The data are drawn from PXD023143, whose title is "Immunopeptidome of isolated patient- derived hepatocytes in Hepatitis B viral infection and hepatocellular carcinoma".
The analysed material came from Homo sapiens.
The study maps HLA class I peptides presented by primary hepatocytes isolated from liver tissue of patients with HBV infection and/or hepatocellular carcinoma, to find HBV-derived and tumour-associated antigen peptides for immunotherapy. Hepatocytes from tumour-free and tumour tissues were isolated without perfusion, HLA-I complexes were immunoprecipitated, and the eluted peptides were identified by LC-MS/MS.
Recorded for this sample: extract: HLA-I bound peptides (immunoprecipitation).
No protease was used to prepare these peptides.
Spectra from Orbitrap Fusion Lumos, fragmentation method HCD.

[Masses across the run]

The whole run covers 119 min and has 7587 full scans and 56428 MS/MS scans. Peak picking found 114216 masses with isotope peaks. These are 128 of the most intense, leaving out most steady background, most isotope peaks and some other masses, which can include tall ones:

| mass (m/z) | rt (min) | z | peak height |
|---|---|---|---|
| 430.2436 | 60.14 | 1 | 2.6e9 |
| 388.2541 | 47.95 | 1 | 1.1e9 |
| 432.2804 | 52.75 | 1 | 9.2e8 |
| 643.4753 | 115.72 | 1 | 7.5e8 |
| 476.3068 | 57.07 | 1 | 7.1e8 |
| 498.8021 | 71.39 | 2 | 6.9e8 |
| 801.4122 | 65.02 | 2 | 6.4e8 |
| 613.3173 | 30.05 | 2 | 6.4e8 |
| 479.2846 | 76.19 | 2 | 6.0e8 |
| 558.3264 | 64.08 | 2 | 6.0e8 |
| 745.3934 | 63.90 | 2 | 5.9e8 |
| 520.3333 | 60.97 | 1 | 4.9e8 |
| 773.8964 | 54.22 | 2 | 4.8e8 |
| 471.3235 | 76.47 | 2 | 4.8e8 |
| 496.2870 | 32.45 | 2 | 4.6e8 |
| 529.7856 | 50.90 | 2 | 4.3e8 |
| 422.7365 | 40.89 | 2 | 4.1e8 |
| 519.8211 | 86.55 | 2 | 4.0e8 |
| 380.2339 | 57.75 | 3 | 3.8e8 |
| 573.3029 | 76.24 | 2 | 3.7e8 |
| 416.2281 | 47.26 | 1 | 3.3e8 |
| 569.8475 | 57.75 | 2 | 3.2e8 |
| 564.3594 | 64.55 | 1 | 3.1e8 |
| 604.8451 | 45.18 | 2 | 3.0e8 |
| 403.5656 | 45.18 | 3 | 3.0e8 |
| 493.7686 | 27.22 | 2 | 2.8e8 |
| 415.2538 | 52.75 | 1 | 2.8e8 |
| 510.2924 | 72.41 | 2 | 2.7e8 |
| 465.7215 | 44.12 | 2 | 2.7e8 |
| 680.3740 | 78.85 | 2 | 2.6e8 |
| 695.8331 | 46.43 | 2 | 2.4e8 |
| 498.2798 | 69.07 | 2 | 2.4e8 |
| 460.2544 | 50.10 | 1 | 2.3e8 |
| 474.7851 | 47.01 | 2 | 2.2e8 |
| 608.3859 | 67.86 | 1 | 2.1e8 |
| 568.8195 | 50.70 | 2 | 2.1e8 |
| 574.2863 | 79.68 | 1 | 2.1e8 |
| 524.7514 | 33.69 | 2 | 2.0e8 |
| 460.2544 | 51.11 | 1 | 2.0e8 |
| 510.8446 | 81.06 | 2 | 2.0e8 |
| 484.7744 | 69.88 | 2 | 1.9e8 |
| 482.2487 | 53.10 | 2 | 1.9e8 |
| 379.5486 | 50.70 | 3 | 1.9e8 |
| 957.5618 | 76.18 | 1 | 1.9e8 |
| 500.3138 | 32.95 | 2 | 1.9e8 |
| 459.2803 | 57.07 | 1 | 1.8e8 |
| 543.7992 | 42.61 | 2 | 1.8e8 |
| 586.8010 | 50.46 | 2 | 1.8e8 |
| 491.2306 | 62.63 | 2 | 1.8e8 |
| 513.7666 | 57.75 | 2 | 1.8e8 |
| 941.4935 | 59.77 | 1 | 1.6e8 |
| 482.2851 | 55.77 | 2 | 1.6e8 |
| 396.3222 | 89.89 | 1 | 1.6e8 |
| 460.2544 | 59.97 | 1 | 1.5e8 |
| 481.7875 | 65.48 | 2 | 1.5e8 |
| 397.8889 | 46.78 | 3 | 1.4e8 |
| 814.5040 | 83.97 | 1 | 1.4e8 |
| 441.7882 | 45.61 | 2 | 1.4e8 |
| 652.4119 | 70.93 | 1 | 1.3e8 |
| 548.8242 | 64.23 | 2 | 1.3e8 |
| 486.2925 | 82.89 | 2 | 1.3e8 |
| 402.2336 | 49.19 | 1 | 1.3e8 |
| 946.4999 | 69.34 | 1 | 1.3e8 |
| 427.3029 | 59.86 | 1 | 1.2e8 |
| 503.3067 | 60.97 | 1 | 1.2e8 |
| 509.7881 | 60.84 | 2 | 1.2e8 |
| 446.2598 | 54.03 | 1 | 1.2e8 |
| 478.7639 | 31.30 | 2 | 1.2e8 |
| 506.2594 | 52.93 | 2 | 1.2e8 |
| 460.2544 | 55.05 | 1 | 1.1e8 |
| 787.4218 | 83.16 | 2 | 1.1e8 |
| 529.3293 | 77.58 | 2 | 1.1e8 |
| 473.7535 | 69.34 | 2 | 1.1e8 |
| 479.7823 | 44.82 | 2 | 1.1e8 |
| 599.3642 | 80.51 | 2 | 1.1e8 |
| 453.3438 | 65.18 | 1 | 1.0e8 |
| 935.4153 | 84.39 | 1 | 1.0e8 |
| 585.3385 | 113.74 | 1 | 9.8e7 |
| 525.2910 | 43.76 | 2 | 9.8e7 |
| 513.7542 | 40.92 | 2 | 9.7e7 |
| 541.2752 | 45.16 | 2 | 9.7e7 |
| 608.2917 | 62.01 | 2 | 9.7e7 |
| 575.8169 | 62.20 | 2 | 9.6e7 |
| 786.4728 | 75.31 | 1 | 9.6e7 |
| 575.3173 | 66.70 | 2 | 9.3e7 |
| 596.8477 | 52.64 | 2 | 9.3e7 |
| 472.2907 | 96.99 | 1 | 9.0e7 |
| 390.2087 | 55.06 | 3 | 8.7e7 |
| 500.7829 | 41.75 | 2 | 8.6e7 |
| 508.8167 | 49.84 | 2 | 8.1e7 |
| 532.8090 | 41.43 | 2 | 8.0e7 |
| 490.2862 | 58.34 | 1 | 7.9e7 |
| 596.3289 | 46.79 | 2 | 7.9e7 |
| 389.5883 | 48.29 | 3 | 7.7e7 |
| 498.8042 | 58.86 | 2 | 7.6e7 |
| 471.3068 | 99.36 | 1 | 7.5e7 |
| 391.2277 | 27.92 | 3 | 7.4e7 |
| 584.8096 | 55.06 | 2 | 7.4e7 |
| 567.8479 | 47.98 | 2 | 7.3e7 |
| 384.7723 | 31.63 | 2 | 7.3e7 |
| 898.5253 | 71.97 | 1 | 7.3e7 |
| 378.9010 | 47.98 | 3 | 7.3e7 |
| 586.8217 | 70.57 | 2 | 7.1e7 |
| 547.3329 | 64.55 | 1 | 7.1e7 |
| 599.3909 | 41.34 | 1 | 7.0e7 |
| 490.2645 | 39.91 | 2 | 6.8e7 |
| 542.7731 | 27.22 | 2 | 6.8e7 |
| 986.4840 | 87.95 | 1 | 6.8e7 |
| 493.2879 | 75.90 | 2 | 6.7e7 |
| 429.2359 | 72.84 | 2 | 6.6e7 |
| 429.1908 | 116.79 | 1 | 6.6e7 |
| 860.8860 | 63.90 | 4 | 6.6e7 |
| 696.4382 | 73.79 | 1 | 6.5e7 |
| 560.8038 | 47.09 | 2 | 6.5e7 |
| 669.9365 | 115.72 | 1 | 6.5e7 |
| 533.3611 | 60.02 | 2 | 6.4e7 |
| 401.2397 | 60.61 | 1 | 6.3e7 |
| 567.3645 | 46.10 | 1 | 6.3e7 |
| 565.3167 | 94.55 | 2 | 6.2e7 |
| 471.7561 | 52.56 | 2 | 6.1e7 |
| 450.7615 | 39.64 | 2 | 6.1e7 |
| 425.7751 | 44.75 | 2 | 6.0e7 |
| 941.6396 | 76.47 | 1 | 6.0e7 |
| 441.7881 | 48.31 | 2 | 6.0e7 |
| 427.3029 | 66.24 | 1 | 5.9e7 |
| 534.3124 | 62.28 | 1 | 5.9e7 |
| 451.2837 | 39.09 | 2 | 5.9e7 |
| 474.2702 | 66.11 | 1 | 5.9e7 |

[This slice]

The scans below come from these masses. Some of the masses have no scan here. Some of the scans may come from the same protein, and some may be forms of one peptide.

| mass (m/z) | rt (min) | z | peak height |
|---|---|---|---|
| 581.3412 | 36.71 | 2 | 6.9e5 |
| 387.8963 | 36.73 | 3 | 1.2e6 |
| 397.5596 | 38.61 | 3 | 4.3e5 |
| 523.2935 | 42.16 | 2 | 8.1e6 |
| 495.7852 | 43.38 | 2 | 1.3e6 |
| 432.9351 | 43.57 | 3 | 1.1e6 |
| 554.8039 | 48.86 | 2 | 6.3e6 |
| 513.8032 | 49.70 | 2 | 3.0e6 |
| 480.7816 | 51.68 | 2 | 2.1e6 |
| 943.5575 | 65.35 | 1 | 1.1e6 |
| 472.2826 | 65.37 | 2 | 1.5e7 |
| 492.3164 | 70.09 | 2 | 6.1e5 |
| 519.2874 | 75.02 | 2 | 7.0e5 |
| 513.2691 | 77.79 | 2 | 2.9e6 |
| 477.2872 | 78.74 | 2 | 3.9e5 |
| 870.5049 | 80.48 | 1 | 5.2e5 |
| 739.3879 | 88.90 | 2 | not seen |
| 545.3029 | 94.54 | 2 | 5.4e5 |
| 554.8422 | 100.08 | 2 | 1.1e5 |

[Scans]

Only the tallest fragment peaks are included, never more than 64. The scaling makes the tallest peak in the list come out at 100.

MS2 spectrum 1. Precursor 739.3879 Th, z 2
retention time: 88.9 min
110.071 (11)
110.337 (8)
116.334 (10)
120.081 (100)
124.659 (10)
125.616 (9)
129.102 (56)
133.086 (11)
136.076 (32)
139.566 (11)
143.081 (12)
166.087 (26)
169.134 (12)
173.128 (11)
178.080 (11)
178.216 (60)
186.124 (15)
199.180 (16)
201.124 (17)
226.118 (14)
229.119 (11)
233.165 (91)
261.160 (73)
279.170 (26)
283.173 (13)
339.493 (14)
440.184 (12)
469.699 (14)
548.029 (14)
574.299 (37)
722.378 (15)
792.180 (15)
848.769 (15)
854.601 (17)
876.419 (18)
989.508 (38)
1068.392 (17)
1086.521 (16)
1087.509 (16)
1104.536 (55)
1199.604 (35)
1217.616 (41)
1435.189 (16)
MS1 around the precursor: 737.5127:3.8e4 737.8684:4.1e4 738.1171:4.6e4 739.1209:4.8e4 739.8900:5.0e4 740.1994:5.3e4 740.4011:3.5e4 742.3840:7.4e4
Plausible peptides:
1. FLIDLNSTHGTFL, 0.99
Protein: Nuclear inhibitor of protein phosphatase 1 (PPP1R8, Q12972)
Annotation:
y2 +FL: 279.170
y5 +HGT: 574.299
y8 +NST: 876.419
y9 +L: 989.508
y10 +D: 1104.536
y11 +I: 1217.616
b2 +FL: 261.160
b11: 1199.604
y10-H2O: 1086.521
y10-NH3: 1087.509
a2: 233.165
internal-ID-CO: 201.124
internal-ID: 229.119
imm H: 110.071
imm F: 120.081

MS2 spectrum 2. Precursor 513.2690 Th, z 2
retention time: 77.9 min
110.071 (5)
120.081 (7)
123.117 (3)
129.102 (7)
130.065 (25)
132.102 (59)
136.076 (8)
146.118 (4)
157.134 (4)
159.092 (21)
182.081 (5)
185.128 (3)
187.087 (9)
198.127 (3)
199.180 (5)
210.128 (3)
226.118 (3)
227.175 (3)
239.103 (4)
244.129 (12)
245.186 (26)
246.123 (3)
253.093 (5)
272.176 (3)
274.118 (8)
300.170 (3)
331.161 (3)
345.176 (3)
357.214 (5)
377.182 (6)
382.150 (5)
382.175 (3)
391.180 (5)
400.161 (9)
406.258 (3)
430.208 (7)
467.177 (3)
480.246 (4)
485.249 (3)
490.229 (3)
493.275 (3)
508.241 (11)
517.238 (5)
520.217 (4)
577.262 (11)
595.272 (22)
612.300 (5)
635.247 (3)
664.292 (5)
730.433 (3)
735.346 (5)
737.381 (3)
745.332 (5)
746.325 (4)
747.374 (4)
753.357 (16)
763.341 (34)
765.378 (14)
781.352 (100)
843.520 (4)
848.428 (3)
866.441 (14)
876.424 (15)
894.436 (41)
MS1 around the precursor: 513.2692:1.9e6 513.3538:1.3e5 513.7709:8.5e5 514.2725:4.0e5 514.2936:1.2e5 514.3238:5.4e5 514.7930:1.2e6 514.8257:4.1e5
Plausible peptides:
1. KDTYSWLL, 0.95
Protein: Interferon-induced GTP-binding protein Mx1 (MX1, P20591)
Annotation:
y1 +L: 132.102
y2 +L: 245.186
b2 +KD: 244.129
b3 +T: 345.176
b4 +Y: 508.241
b5 +S: 595.272
b6 +W: 781.352
b6^2+: 391.180
b7 +L: 894.436
y2-H2O: 227.175
b2-H2O: 226.118
b4-H2O: 490.229
b5-H2O: 577.262
b6-H2O: 763.341
b6-H2O^2+: 382.175
b7-H2O: 876.424
a4: 480.246
a6: 753.357
a7: 866.441
internal-SW-CO: 246.123
internal-WL-CO: 272.176
internal-SW: 274.118
internal-WL: 300.170
internal-DTYS: 467.177
imm Y: 136.076
imm W: 159.092

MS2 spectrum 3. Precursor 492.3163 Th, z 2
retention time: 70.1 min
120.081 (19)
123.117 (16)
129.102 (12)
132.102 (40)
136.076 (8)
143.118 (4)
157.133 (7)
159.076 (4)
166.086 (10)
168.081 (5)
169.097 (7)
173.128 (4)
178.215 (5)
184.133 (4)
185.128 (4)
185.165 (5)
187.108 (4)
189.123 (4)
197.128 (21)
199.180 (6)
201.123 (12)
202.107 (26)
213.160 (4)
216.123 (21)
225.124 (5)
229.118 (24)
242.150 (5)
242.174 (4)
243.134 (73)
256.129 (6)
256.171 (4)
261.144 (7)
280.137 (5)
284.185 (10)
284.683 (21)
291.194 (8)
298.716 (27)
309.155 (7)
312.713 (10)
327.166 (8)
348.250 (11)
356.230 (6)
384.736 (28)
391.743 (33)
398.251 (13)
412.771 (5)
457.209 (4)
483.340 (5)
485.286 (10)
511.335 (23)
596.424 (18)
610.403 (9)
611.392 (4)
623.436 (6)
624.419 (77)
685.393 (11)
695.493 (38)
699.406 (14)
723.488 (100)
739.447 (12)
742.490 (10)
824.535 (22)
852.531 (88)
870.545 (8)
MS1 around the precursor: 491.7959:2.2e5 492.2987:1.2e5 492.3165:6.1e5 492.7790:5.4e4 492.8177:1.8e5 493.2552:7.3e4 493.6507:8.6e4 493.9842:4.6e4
Plausible peptides:
1. LQRIIVEL, 0.99
Protein: Peptide-N(4)-(N-acetyl-beta-glucosaminyl)asparagine amidase (NGLY1, Q96IV0)
Annotation:
y1 +L: 132.102
y2 +E: 261.144
y7: 870.545
b2 +LQ: 242.150
b3 +R: 398.251
b4 +I: 511.335
b4^2+: 256.171
b5 +I: 624.419
b5^2+: 312.713
b6 +V: 723.488
b7 +E: 852.531
y2-H2O: 243.134
b2-NH3: 225.124
a4: 483.340
a5: 596.424
a6: 695.493
a7: 824.535
internal-IV-CO: 185.165
internal-VE-CO: 201.123
internal-IV: 213.160
internal-VE: 229.118

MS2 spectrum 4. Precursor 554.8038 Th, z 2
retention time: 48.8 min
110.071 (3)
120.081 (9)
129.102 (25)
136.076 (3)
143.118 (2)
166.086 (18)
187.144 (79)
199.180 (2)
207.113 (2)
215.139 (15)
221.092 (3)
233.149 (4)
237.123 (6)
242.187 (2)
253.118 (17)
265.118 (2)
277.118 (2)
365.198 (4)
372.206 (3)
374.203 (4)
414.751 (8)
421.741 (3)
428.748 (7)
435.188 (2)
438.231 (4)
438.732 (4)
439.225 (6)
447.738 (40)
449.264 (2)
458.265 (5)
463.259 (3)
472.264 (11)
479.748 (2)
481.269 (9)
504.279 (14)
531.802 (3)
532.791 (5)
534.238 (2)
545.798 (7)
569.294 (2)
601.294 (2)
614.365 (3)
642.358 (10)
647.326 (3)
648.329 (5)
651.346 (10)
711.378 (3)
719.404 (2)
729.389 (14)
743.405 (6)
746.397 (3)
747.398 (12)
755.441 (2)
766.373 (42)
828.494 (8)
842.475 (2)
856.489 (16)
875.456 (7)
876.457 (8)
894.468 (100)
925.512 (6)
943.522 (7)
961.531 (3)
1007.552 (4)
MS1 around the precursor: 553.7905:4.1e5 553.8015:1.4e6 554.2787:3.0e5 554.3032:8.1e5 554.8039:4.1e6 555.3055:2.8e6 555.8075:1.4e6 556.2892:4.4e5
Plausible peptides:
1. TLKDRELSF, 0.99
Protein: E3 ubiquitin-protein ligase MARCHF6 (MARCHF6, O60337)
Annotation:
y1 +F: 166.086
y2 +S: 253.118
y5 +REL: 651.346
y6 +D: 766.373
y7 +K: 894.468
y7^2+: 447.738
y8 +L: 1007.552
y8^2+: 504.279
b2 +TL: 215.139
b4 +KD: 458.265
b5 +R: 614.365
b6 +E: 743.405
b6^2+: 372.206
b7 +L: 856.489
b7^2+: 428.748
b8 +S: 943.522
b8^2+: 472.264
y7-H2O: 876.457
y7-H2O^2+: 438.732
y7-NH3^2+: 439.225
b8-H2O: 925.512
b8-H2O^2+: 463.259
a2: 187.144
a7: 828.494
precursor-H2O^2+: 545.798
internal-LK: 242.187
imm F: 120.081

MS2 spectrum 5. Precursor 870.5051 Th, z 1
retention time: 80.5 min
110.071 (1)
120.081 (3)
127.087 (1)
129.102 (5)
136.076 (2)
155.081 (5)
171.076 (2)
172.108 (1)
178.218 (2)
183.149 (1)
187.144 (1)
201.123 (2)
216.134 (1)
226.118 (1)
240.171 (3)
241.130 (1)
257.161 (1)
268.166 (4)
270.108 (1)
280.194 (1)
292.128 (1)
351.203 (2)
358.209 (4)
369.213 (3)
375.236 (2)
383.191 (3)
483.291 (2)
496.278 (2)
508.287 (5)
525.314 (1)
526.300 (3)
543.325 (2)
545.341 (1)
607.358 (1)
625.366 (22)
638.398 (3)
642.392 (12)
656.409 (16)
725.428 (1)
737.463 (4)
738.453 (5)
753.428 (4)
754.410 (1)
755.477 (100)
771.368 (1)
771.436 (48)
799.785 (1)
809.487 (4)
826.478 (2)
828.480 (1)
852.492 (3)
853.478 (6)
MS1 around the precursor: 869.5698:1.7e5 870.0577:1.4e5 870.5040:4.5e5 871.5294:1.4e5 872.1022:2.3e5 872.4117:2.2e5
Plausible peptides:
1. DLPGITRV, 0.99
Protein: Interferon-induced GTP-binding protein Mx1 (MX1, P20591) (or a close relative)
Annotation:
y3 +TRV: 375.236
y5 +GI: 545.341
y6 +P: 642.392
y7 +L: 755.477
b4: 383.191
b5 +I: 496.278
b7 +TR: 753.428
y6-NH3: 625.366
y7-H2O: 737.463
y7-NH3: 738.453
a2: 201.123
a7: 725.428
precursor-H2O: 852.492
precursor-NH3: 853.478
internal-PG-CO: 127.087
internal-PG: 155.081
internal-LPG: 268.166
internal-PGIT: 369.213
internal-PGITR: 525.314

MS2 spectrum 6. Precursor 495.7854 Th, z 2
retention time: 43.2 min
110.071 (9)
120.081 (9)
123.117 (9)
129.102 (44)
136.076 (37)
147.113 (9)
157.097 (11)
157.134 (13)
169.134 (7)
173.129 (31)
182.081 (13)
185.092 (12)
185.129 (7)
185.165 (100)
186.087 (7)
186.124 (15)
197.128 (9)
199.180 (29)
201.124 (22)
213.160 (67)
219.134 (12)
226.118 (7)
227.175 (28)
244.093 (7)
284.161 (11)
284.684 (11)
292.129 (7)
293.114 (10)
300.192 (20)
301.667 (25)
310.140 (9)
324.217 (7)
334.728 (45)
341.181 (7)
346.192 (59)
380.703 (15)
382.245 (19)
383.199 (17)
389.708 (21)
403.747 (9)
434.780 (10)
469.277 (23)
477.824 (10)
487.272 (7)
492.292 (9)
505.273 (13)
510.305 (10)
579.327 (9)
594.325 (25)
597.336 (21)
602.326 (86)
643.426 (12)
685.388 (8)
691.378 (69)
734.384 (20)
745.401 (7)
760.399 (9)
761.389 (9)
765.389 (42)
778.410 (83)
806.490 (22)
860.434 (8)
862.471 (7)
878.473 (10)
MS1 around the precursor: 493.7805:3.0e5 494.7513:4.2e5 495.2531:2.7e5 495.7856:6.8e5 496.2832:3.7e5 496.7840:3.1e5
Plausible peptides:
1. VLSPVGKQY, 0.99
Protein: 18S rRNA aminocarboxypropyltransferase (TSR3, Q9UJK0)
Annotation:
y1 +Y: 182.081
y2 +Q: 310.140
y5 +VGK: 594.325
y6 +P: 691.378
y6^2+: 346.192
y7 +S: 778.410
y7^2+: 389.708
b2 +VL: 213.160
b3 +S: 300.192
y2-H2O: 292.129
y2-NH3: 293.114
y7-H2O: 760.399
y7-NH3: 761.389
y7-H2O^2+: 380.703
a2: 185.165
precursor-NH3^2+: 487.272
internal-VG-CO: 129.102
internal-VG: 157.097
internal-PV-CO: 169.134
internal-LS-CO: 173.129
internal-SP: 185.092
internal-GK: 186.124
internal-PV: 197.128
internal-LS: 201.124
internal-SPV: 284.161
internal-SPVG: 341.181
internal-PVGK: 382.245
internal-PVGKQ: 510.305
imm Y: 136.076

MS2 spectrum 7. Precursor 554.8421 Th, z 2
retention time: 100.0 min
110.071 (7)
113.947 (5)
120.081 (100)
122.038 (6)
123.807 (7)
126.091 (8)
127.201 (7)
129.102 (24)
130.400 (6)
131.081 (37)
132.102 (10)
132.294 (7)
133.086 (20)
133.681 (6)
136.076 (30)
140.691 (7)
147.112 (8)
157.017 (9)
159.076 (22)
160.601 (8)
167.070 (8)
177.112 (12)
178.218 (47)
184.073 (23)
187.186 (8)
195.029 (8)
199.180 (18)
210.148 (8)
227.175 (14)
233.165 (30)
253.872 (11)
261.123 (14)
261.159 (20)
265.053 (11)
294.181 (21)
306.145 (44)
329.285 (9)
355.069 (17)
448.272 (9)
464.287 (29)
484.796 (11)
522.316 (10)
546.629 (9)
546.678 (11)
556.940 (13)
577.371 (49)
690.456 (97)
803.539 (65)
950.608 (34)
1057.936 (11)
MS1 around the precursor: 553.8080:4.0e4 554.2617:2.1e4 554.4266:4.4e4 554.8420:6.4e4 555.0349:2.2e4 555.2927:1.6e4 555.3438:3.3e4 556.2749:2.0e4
Plausible peptides:
1. SAFLLLGLFK, 0.99
Protein: Tapasin (TAPBP, O15533)
Annotation:
y1 +K: 147.112
y2 +F: 294.181
y4 +GL: 464.287
y5 +L: 577.371
y6 +L: 690.456
y7 +L: 803.539
y8 +F: 950.608
b2 +SA: 159.076
b3 +F: 306.145
y1-H2O: 129.102
a2: 131.081
internal-LL-CO: 199.180
internal-LL: 227.175
internal-FL-CO: 233.165
internal-FL: 261.159
imm F: 120.081

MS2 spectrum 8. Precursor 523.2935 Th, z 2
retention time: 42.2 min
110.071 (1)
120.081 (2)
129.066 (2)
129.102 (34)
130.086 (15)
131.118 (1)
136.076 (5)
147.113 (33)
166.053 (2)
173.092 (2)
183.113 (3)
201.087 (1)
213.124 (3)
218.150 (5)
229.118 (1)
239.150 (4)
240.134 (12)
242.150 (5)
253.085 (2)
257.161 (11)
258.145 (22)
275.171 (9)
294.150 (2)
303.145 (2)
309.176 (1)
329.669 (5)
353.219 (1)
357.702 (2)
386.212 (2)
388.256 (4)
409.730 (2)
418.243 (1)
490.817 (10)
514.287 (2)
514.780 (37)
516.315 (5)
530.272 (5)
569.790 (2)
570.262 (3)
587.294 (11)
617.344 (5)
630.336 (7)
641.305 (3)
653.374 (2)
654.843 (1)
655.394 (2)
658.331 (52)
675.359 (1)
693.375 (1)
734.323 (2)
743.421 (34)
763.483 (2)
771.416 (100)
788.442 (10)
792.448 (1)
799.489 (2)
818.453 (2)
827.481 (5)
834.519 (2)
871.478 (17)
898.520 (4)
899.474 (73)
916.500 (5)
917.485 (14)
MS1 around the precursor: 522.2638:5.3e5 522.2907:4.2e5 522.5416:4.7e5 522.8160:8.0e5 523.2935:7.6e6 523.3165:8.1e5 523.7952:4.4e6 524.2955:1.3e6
Plausible peptides:
1. [Gln->pyro-Glu]-QVYRGALQK, 0.99
Protein: Interferon-induced GTP-binding protein Mx1 (MX1, P20591)
Annotation:
y1 +K: 147.113
y2 +Q: 275.171
y3 +L: 388.256
y5 +GA: 516.315
y7^2+ +YR: 418.243
b4: 530.272
b5 +G: 587.294
b5^2+: 294.150
b6 +A: 658.331
b6^2+: 329.669
b7 +L: 771.416
b7^2+: 386.212
b8 +Q: 899.474
y1-H2O: 129.102
y1-NH3: 130.086
y2-H2O: 257.161
y2-NH3: 258.145
y6-NH3: 655.394
y7-NH3: 818.453
y7-NH3^2+: 409.730
b5-NH3: 570.262
b6-NH3: 641.305
a2: 183.113
a6: 630.336
a7: 743.421
a8: 871.478
precursor-H2O^2+: 514.287
precursor-NH3^2+: 514.780
internal-GA: 129.066
internal-LQ: 242.150
imm Y: 136.076

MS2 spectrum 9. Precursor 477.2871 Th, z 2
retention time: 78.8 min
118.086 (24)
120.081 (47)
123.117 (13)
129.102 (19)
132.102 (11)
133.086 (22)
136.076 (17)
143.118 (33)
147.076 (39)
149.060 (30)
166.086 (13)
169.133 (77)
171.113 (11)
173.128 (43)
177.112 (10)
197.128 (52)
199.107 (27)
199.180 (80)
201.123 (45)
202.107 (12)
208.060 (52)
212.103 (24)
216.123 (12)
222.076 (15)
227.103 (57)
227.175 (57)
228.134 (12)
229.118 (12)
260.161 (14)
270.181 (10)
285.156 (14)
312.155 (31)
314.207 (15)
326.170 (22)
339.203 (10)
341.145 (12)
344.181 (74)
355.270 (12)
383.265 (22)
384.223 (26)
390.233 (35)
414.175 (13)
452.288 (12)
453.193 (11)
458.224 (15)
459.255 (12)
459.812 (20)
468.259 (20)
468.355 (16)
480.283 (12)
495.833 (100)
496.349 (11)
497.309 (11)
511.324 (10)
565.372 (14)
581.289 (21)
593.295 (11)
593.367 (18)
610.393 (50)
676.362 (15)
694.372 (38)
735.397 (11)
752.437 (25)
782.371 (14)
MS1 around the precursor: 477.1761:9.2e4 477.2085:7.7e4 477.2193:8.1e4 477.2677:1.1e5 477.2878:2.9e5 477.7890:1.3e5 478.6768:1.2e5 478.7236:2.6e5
Plausible peptides:
1. LLVGLNPEV, 0.99
Protein: Transmembrane protein 220 (TMEM220, Q6QAJ8)
Annotation:
y1 +V: 118.086
y3 +PE: 344.181
y4 +N: 458.224
b2 +LL: 227.175
b4 +VG: 383.265
b5 +L: 496.349
b6 +N: 610.393
y2-H2O: 229.118
y3-H2O: 326.170
b6-NH3: 593.367
a2: 199.180
a4: 355.270
a5: 468.355
internal-LVG: 270.181
internal-GLN: 285.156
internal-NPE: 341.145
internal-VGLN: 384.223

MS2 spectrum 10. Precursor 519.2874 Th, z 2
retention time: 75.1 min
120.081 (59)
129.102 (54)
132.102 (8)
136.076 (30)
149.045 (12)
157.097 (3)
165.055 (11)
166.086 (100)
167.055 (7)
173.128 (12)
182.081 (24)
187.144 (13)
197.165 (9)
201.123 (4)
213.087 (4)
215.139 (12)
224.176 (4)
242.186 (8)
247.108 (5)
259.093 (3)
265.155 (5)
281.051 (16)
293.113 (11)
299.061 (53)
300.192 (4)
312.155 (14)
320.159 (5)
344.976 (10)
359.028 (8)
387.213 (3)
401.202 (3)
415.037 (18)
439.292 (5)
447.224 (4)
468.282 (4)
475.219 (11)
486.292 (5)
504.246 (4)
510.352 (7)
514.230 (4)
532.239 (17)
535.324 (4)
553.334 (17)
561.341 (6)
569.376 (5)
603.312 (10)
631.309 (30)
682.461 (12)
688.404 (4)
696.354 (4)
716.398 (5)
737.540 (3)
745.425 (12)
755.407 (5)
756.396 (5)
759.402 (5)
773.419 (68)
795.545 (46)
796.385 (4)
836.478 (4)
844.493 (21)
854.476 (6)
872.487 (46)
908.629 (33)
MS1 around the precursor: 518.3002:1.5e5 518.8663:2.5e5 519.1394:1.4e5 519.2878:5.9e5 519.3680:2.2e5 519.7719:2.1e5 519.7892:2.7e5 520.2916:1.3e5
Plausible peptides:
1. KLPDVYGVF, 0.99
Protein: Dolichyl-diphosphooligosaccharide--protein glycosyltransferase 48 kDa subunit (DDOST, P39656)
Annotation:
y1 +F: 166.086
y2 +V: 265.155
y7: 796.385
b2 +KL: 242.186
b5 +PDV: 553.334
b6 +Y: 716.398
b7 +G: 773.419
b7^2+: 387.213
b8 +V: 872.487
b2-H2O: 224.176
b5-H2O: 535.324
b7-H2O: 755.407
b7-NH3: 756.396
b8-H2O: 854.476
a6: 688.404
a7: 745.425
a8: 844.493
internal-PDV: 312.155
internal-VYG: 320.159
internal-PDVY: 475.219
internal-PDVYG: 532.239
internal-PDVYGV: 631.309
imm F: 120.081
imm Y: 136.076

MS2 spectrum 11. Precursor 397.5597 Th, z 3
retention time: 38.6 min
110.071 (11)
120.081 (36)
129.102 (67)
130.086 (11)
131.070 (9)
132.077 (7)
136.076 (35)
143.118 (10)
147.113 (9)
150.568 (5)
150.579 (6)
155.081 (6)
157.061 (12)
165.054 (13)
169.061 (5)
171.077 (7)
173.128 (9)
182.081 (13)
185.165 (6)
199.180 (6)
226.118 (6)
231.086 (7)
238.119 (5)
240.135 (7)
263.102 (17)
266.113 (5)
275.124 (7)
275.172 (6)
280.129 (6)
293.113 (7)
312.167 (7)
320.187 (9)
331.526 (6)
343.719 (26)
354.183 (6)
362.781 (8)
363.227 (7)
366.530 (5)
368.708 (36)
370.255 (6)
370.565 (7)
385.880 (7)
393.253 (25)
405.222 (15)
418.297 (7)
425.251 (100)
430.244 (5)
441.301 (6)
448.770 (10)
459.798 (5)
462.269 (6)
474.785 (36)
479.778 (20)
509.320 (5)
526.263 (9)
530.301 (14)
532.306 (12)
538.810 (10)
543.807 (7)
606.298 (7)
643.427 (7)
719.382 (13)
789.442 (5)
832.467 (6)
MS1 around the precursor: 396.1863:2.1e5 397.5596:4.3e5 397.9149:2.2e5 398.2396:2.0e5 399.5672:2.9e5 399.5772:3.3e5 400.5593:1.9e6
Plausible peptides:
1. NQVIIRERY, 0.99
Protein: Pleckstrin homology domain-containing family B member 2 (PLEKHB2, Q96CS7)
Annotation:
y1 +Y: 182.081
y4^2+ +RER: 312.167
y5^2+ +I: 368.708
y6^2+ +I: 425.251
y7^2+ +V: 474.785
y8^2+ +Q: 538.810
y4-NH3: 606.298
y5-NH3: 719.382
y6-NH3: 832.467
y8-NH3^2+: 530.301
imm Y: 136.076

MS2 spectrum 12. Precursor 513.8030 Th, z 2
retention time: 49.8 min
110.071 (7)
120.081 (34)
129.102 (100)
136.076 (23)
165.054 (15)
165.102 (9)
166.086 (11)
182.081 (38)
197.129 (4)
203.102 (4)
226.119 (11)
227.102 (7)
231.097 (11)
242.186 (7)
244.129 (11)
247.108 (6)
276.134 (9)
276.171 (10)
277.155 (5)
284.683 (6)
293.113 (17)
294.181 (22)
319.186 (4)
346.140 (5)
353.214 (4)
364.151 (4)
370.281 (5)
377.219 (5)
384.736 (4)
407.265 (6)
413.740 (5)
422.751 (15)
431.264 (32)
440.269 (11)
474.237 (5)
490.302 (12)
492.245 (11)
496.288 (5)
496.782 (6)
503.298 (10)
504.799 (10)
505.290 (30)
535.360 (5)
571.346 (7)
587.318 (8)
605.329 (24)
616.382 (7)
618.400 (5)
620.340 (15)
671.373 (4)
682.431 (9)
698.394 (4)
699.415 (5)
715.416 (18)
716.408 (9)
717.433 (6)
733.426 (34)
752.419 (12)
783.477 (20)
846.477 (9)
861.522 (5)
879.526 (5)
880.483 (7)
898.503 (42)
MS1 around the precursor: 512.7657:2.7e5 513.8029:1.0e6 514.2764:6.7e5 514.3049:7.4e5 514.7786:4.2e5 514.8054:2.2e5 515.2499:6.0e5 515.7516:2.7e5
Plausible peptides:
1. KDTFKIKF, 0.99
Protein: Ankyrin repeat and SAM domain-containing protein 4B (ANKS4B, Q8N8V4)
Annotation:
y1 +F: 166.086
y2 +K: 294.181
y3 +I: 407.265
y4 +K: 535.360
y5 +F: 682.431
y6 +T: 783.477
y7 +D: 898.503
b2 +KD: 244.129
b4 +TF: 492.245
b5 +K: 620.340
b6 +I: 733.426
b7 +K: 861.522
b7^2+: 431.264
y2-H2O: 276.171
y2-NH3: 277.155
b2-H2O: 226.119
b2-NH3: 227.102
b4-H2O: 474.237
b6-H2O: 715.416
b7-NH3^2+: 422.751
precursor-H2O^2+: 504.799
precursor-NH3^2+: 505.290
internal-KI: 242.186
internal-DTF-H2O: 346.140
internal-DTF: 364.151
internal-KIK: 370.281
internal-TFK: 377.219
internal-TFKI: 490.302
imm F: 120.081
Likely interfering peptide: FQKVITEY [z=2] - y1 182.081, b2 276.134, b4 503.298, b5 616.382, b6 717.433, y6 752.419, b7 846.477, y7 880.483

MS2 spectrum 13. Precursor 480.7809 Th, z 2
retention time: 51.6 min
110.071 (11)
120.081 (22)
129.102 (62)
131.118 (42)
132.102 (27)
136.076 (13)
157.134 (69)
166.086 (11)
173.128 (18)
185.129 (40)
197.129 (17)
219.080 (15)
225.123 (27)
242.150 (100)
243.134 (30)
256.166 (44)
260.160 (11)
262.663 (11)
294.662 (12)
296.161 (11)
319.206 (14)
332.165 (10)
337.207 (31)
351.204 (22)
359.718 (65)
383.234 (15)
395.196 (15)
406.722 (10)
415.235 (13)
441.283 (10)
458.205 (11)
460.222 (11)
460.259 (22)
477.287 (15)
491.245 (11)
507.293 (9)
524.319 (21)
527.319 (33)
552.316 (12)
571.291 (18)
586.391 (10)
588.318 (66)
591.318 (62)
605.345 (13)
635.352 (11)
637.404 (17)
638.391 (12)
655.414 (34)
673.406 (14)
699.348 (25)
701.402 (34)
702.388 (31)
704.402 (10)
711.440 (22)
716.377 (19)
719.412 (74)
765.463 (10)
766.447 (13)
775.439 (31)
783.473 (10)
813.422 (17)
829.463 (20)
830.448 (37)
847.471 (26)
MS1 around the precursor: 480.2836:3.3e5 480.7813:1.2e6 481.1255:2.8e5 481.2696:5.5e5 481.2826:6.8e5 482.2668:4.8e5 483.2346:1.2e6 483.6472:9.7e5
Plausible peptides:
1. LQKAM[Oxidation]LQL, 0.99
Protein: Interferon-induced GTP-binding protein Mx1 (MX1, P20591)
Annotation:
y1 +L: 132.102
y2 +Q: 260.160
y5 +AM[Oxidation]L: 591.318
y6 +K: 719.412
y7 +Q: 847.471
b2 +LQ: 242.150
b4 +KA: 441.283
b5 +M[Oxidation]: 588.318
b5^2+: 294.662
b6 +L: 701.402
b6^2+: 351.204
b7 +Q: 829.463
b7^2+: 415.235
y2-NH3: 243.134
y5-CH4SO: 527.319
y6-CH4SO: 655.414
y6-NH3: 702.388
y7-CH4SO: 783.473
y7-NH3: 830.448
b2-NH3: 225.123
b5-CH4SO: 524.319
b5-NH3: 571.291
b6-CH4SO: 637.404
b7-CH4SO: 765.463
b7-NH3^2+: 406.722
a6: 673.406
internal-AM[Oxidation]L: 332.165
internal-AM[Oxidation]LQ: 460.222
internal-KAM[Oxidation]L: 460.259

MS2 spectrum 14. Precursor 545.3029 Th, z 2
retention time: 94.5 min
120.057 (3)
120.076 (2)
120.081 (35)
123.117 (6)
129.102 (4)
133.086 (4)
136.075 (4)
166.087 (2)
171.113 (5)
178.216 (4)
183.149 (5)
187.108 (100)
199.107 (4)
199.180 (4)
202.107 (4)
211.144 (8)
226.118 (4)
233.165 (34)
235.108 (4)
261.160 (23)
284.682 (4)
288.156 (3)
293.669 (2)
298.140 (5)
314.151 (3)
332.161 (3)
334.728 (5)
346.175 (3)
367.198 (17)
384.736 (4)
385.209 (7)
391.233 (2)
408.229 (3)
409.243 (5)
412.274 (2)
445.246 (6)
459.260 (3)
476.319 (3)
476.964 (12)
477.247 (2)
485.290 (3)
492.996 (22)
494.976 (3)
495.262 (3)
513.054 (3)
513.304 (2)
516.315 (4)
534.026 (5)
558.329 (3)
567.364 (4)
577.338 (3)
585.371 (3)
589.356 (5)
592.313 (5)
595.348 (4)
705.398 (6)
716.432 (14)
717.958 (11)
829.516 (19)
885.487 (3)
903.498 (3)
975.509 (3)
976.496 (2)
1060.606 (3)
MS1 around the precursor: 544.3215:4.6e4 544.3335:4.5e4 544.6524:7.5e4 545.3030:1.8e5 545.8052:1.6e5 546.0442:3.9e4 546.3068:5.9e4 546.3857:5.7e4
Plausible peptides:
1. FLFSPLPTPA, 0.99
Protein: Long-chain-fatty-acid--CoA ligase 5 (ACSL5, Q9ULC5)
Annotation:
y2 +PA: 187.108
y3 +T: 288.156
y4 +P: 385.209
y6 +PL: 595.348
b2 +FL: 261.160
b3 +F: 408.229
b4 +S: 495.262
b5 +P: 592.313
b6 +L: 705.398
b8 +PT: 903.498
y4-H2O: 367.198
y6-H2O: 577.338
b4-H2O: 477.247
b8-H2O: 885.487
a2: 233.165
internal-PT-CO: 171.113
internal-PL-CO: 183.149
internal-PT: 199.107
internal-PL: 211.144
internal-FS: 235.108
internal-FSP-H2O: 314.151
internal-FSP: 332.161
internal-PLPT: 409.243
internal-LFSP: 445.246
imm F: 120.081

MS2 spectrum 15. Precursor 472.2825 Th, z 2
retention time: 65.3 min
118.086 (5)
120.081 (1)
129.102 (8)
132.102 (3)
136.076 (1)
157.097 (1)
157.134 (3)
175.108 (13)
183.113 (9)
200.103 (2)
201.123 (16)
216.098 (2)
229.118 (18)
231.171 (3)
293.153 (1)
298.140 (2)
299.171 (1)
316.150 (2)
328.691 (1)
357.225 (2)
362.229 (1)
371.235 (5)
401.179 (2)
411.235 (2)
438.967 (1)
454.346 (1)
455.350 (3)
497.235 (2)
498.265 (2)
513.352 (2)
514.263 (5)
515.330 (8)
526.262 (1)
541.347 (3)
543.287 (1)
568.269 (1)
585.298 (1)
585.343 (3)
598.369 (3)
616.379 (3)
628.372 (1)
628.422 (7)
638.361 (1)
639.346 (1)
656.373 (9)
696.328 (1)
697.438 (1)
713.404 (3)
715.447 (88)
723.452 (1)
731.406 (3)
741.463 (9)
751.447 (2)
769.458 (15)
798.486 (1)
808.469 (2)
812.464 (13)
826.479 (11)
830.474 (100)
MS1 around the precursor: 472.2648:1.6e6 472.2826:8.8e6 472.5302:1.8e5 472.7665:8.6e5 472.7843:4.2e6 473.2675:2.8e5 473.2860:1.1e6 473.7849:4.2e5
Plausible peptides:
1. IDSLRALGV, 0.99
Protein: Interferon-induced GTP-binding protein Mx1 (MX1, P20591) (or a close relative)
Annotation:
y1 +V: 118.086
y2 +G: 175.108
y5 +RAL: 515.330
y7 +SL: 715.447
y8 +D: 830.474
b2 +ID: 229.118
b3 +S: 316.150
b6 +LRA: 656.373
b6^2+: 328.691
b7 +L: 769.458
b8 +G: 826.479
y2-H2O: 157.097
y7-H2O: 697.438
y8-H2O: 812.464
b3-H2O: 298.140
b6-H2O: 638.361
b6-NH3: 639.346
b7-H2O: 751.447
b8-H2O: 808.469
a2: 201.123
a7: 741.463
a8: 798.486
internal-SLR: 357.225

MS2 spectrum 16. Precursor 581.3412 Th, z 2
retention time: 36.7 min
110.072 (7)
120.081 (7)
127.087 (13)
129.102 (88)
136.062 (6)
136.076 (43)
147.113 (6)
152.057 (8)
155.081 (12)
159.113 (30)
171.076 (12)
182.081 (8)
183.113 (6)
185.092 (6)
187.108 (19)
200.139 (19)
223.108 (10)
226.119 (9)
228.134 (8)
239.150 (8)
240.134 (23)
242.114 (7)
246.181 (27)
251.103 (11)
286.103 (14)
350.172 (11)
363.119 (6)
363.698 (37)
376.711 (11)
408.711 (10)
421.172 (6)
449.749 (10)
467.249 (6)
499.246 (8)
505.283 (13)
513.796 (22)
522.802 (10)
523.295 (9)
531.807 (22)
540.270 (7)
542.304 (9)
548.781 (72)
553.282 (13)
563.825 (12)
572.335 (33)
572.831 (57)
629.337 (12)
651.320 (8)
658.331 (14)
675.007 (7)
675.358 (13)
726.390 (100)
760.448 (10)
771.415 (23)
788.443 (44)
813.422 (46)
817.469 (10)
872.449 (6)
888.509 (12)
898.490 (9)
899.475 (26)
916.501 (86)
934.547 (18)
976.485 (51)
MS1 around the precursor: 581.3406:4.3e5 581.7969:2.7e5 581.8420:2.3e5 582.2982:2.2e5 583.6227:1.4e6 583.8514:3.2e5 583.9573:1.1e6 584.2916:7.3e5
Plausible peptides:
1. QVYRGALQKV, 0.99
Protein: Interferon-induced GTP-binding protein Mx1 (MX1, P20591)
Annotation:
y2 +KV: 246.181
y8: 934.547
b2 +QV: 228.134
b6: 675.358
b7 +L: 788.443
b8 +Q: 916.501
b9^2+ +K: 522.802
b6-NH3: 658.331
b7-NH3: 771.415
b8-H2O: 898.490
b8-NH3: 899.475
b8-H2O^2+: 449.749
b9-H2O^2+: 513.796
a2: 200.139
a7: 760.448
a8: 888.509
precursor-H2O^2+: 572.335
precursor-NH3^2+: 572.831
imm Y: 136.076

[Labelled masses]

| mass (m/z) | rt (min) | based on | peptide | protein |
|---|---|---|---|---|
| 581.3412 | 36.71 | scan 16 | QVYRGALQKV | MX1 |
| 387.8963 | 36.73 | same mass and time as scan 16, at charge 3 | QVYRGALQKV | MX1 |
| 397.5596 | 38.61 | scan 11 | NQVIIRERY | PLEKHB2 |
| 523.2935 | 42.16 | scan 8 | [Gln->pyro-Glu]-QVYRGALQK | MX1 |
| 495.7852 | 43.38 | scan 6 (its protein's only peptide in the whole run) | VLSPVGKQY | TSR3 (rests on one peptide) |
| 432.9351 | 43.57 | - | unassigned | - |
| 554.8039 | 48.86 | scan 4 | TLKDRELSF | MARCHF6 |
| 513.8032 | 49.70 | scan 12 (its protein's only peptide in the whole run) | KDTFKIKF | ANKS4B (rests on one peptide) |
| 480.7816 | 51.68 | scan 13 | LQKAM[Oxidation]LQL | MX1 |
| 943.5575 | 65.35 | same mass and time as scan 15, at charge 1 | IDSLRALGV | MX1 (or a close relative) |
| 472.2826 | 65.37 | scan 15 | IDSLRALGV | MX1 (or a close relative) |
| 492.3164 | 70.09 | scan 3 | LQRIIVEL | NGLY1 |
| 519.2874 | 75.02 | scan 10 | KLPDVYGVF | DDOST |
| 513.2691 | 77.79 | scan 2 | KDTYSWLL | MX1 |
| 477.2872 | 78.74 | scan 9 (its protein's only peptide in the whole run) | LLVGLNPEV | TMEM220 (rests on one peptide) |
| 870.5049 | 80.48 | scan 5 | DLPGITRV | MX1 (or a close relative) |
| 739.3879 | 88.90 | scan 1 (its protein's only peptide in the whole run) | FLIDLNSTHGTFL | PPP1R8 (rests on one peptide) |
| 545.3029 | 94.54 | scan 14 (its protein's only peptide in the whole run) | FLFSPLPTPA | ACSL5 (rests on one peptide) |
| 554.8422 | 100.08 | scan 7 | SAFLLLGLFK | TAPBP |

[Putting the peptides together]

- Scans 2, 5, 8, 13, 15 and 16: 6 peptides of Interferon-induced GTP-binding protein Mx1 (MX1, P20591). These scans cover residues 56-64, 178-185, 536-545, 612-619 and 623-630 of its 662 residues. 2 of the peptides could also come from a close relative.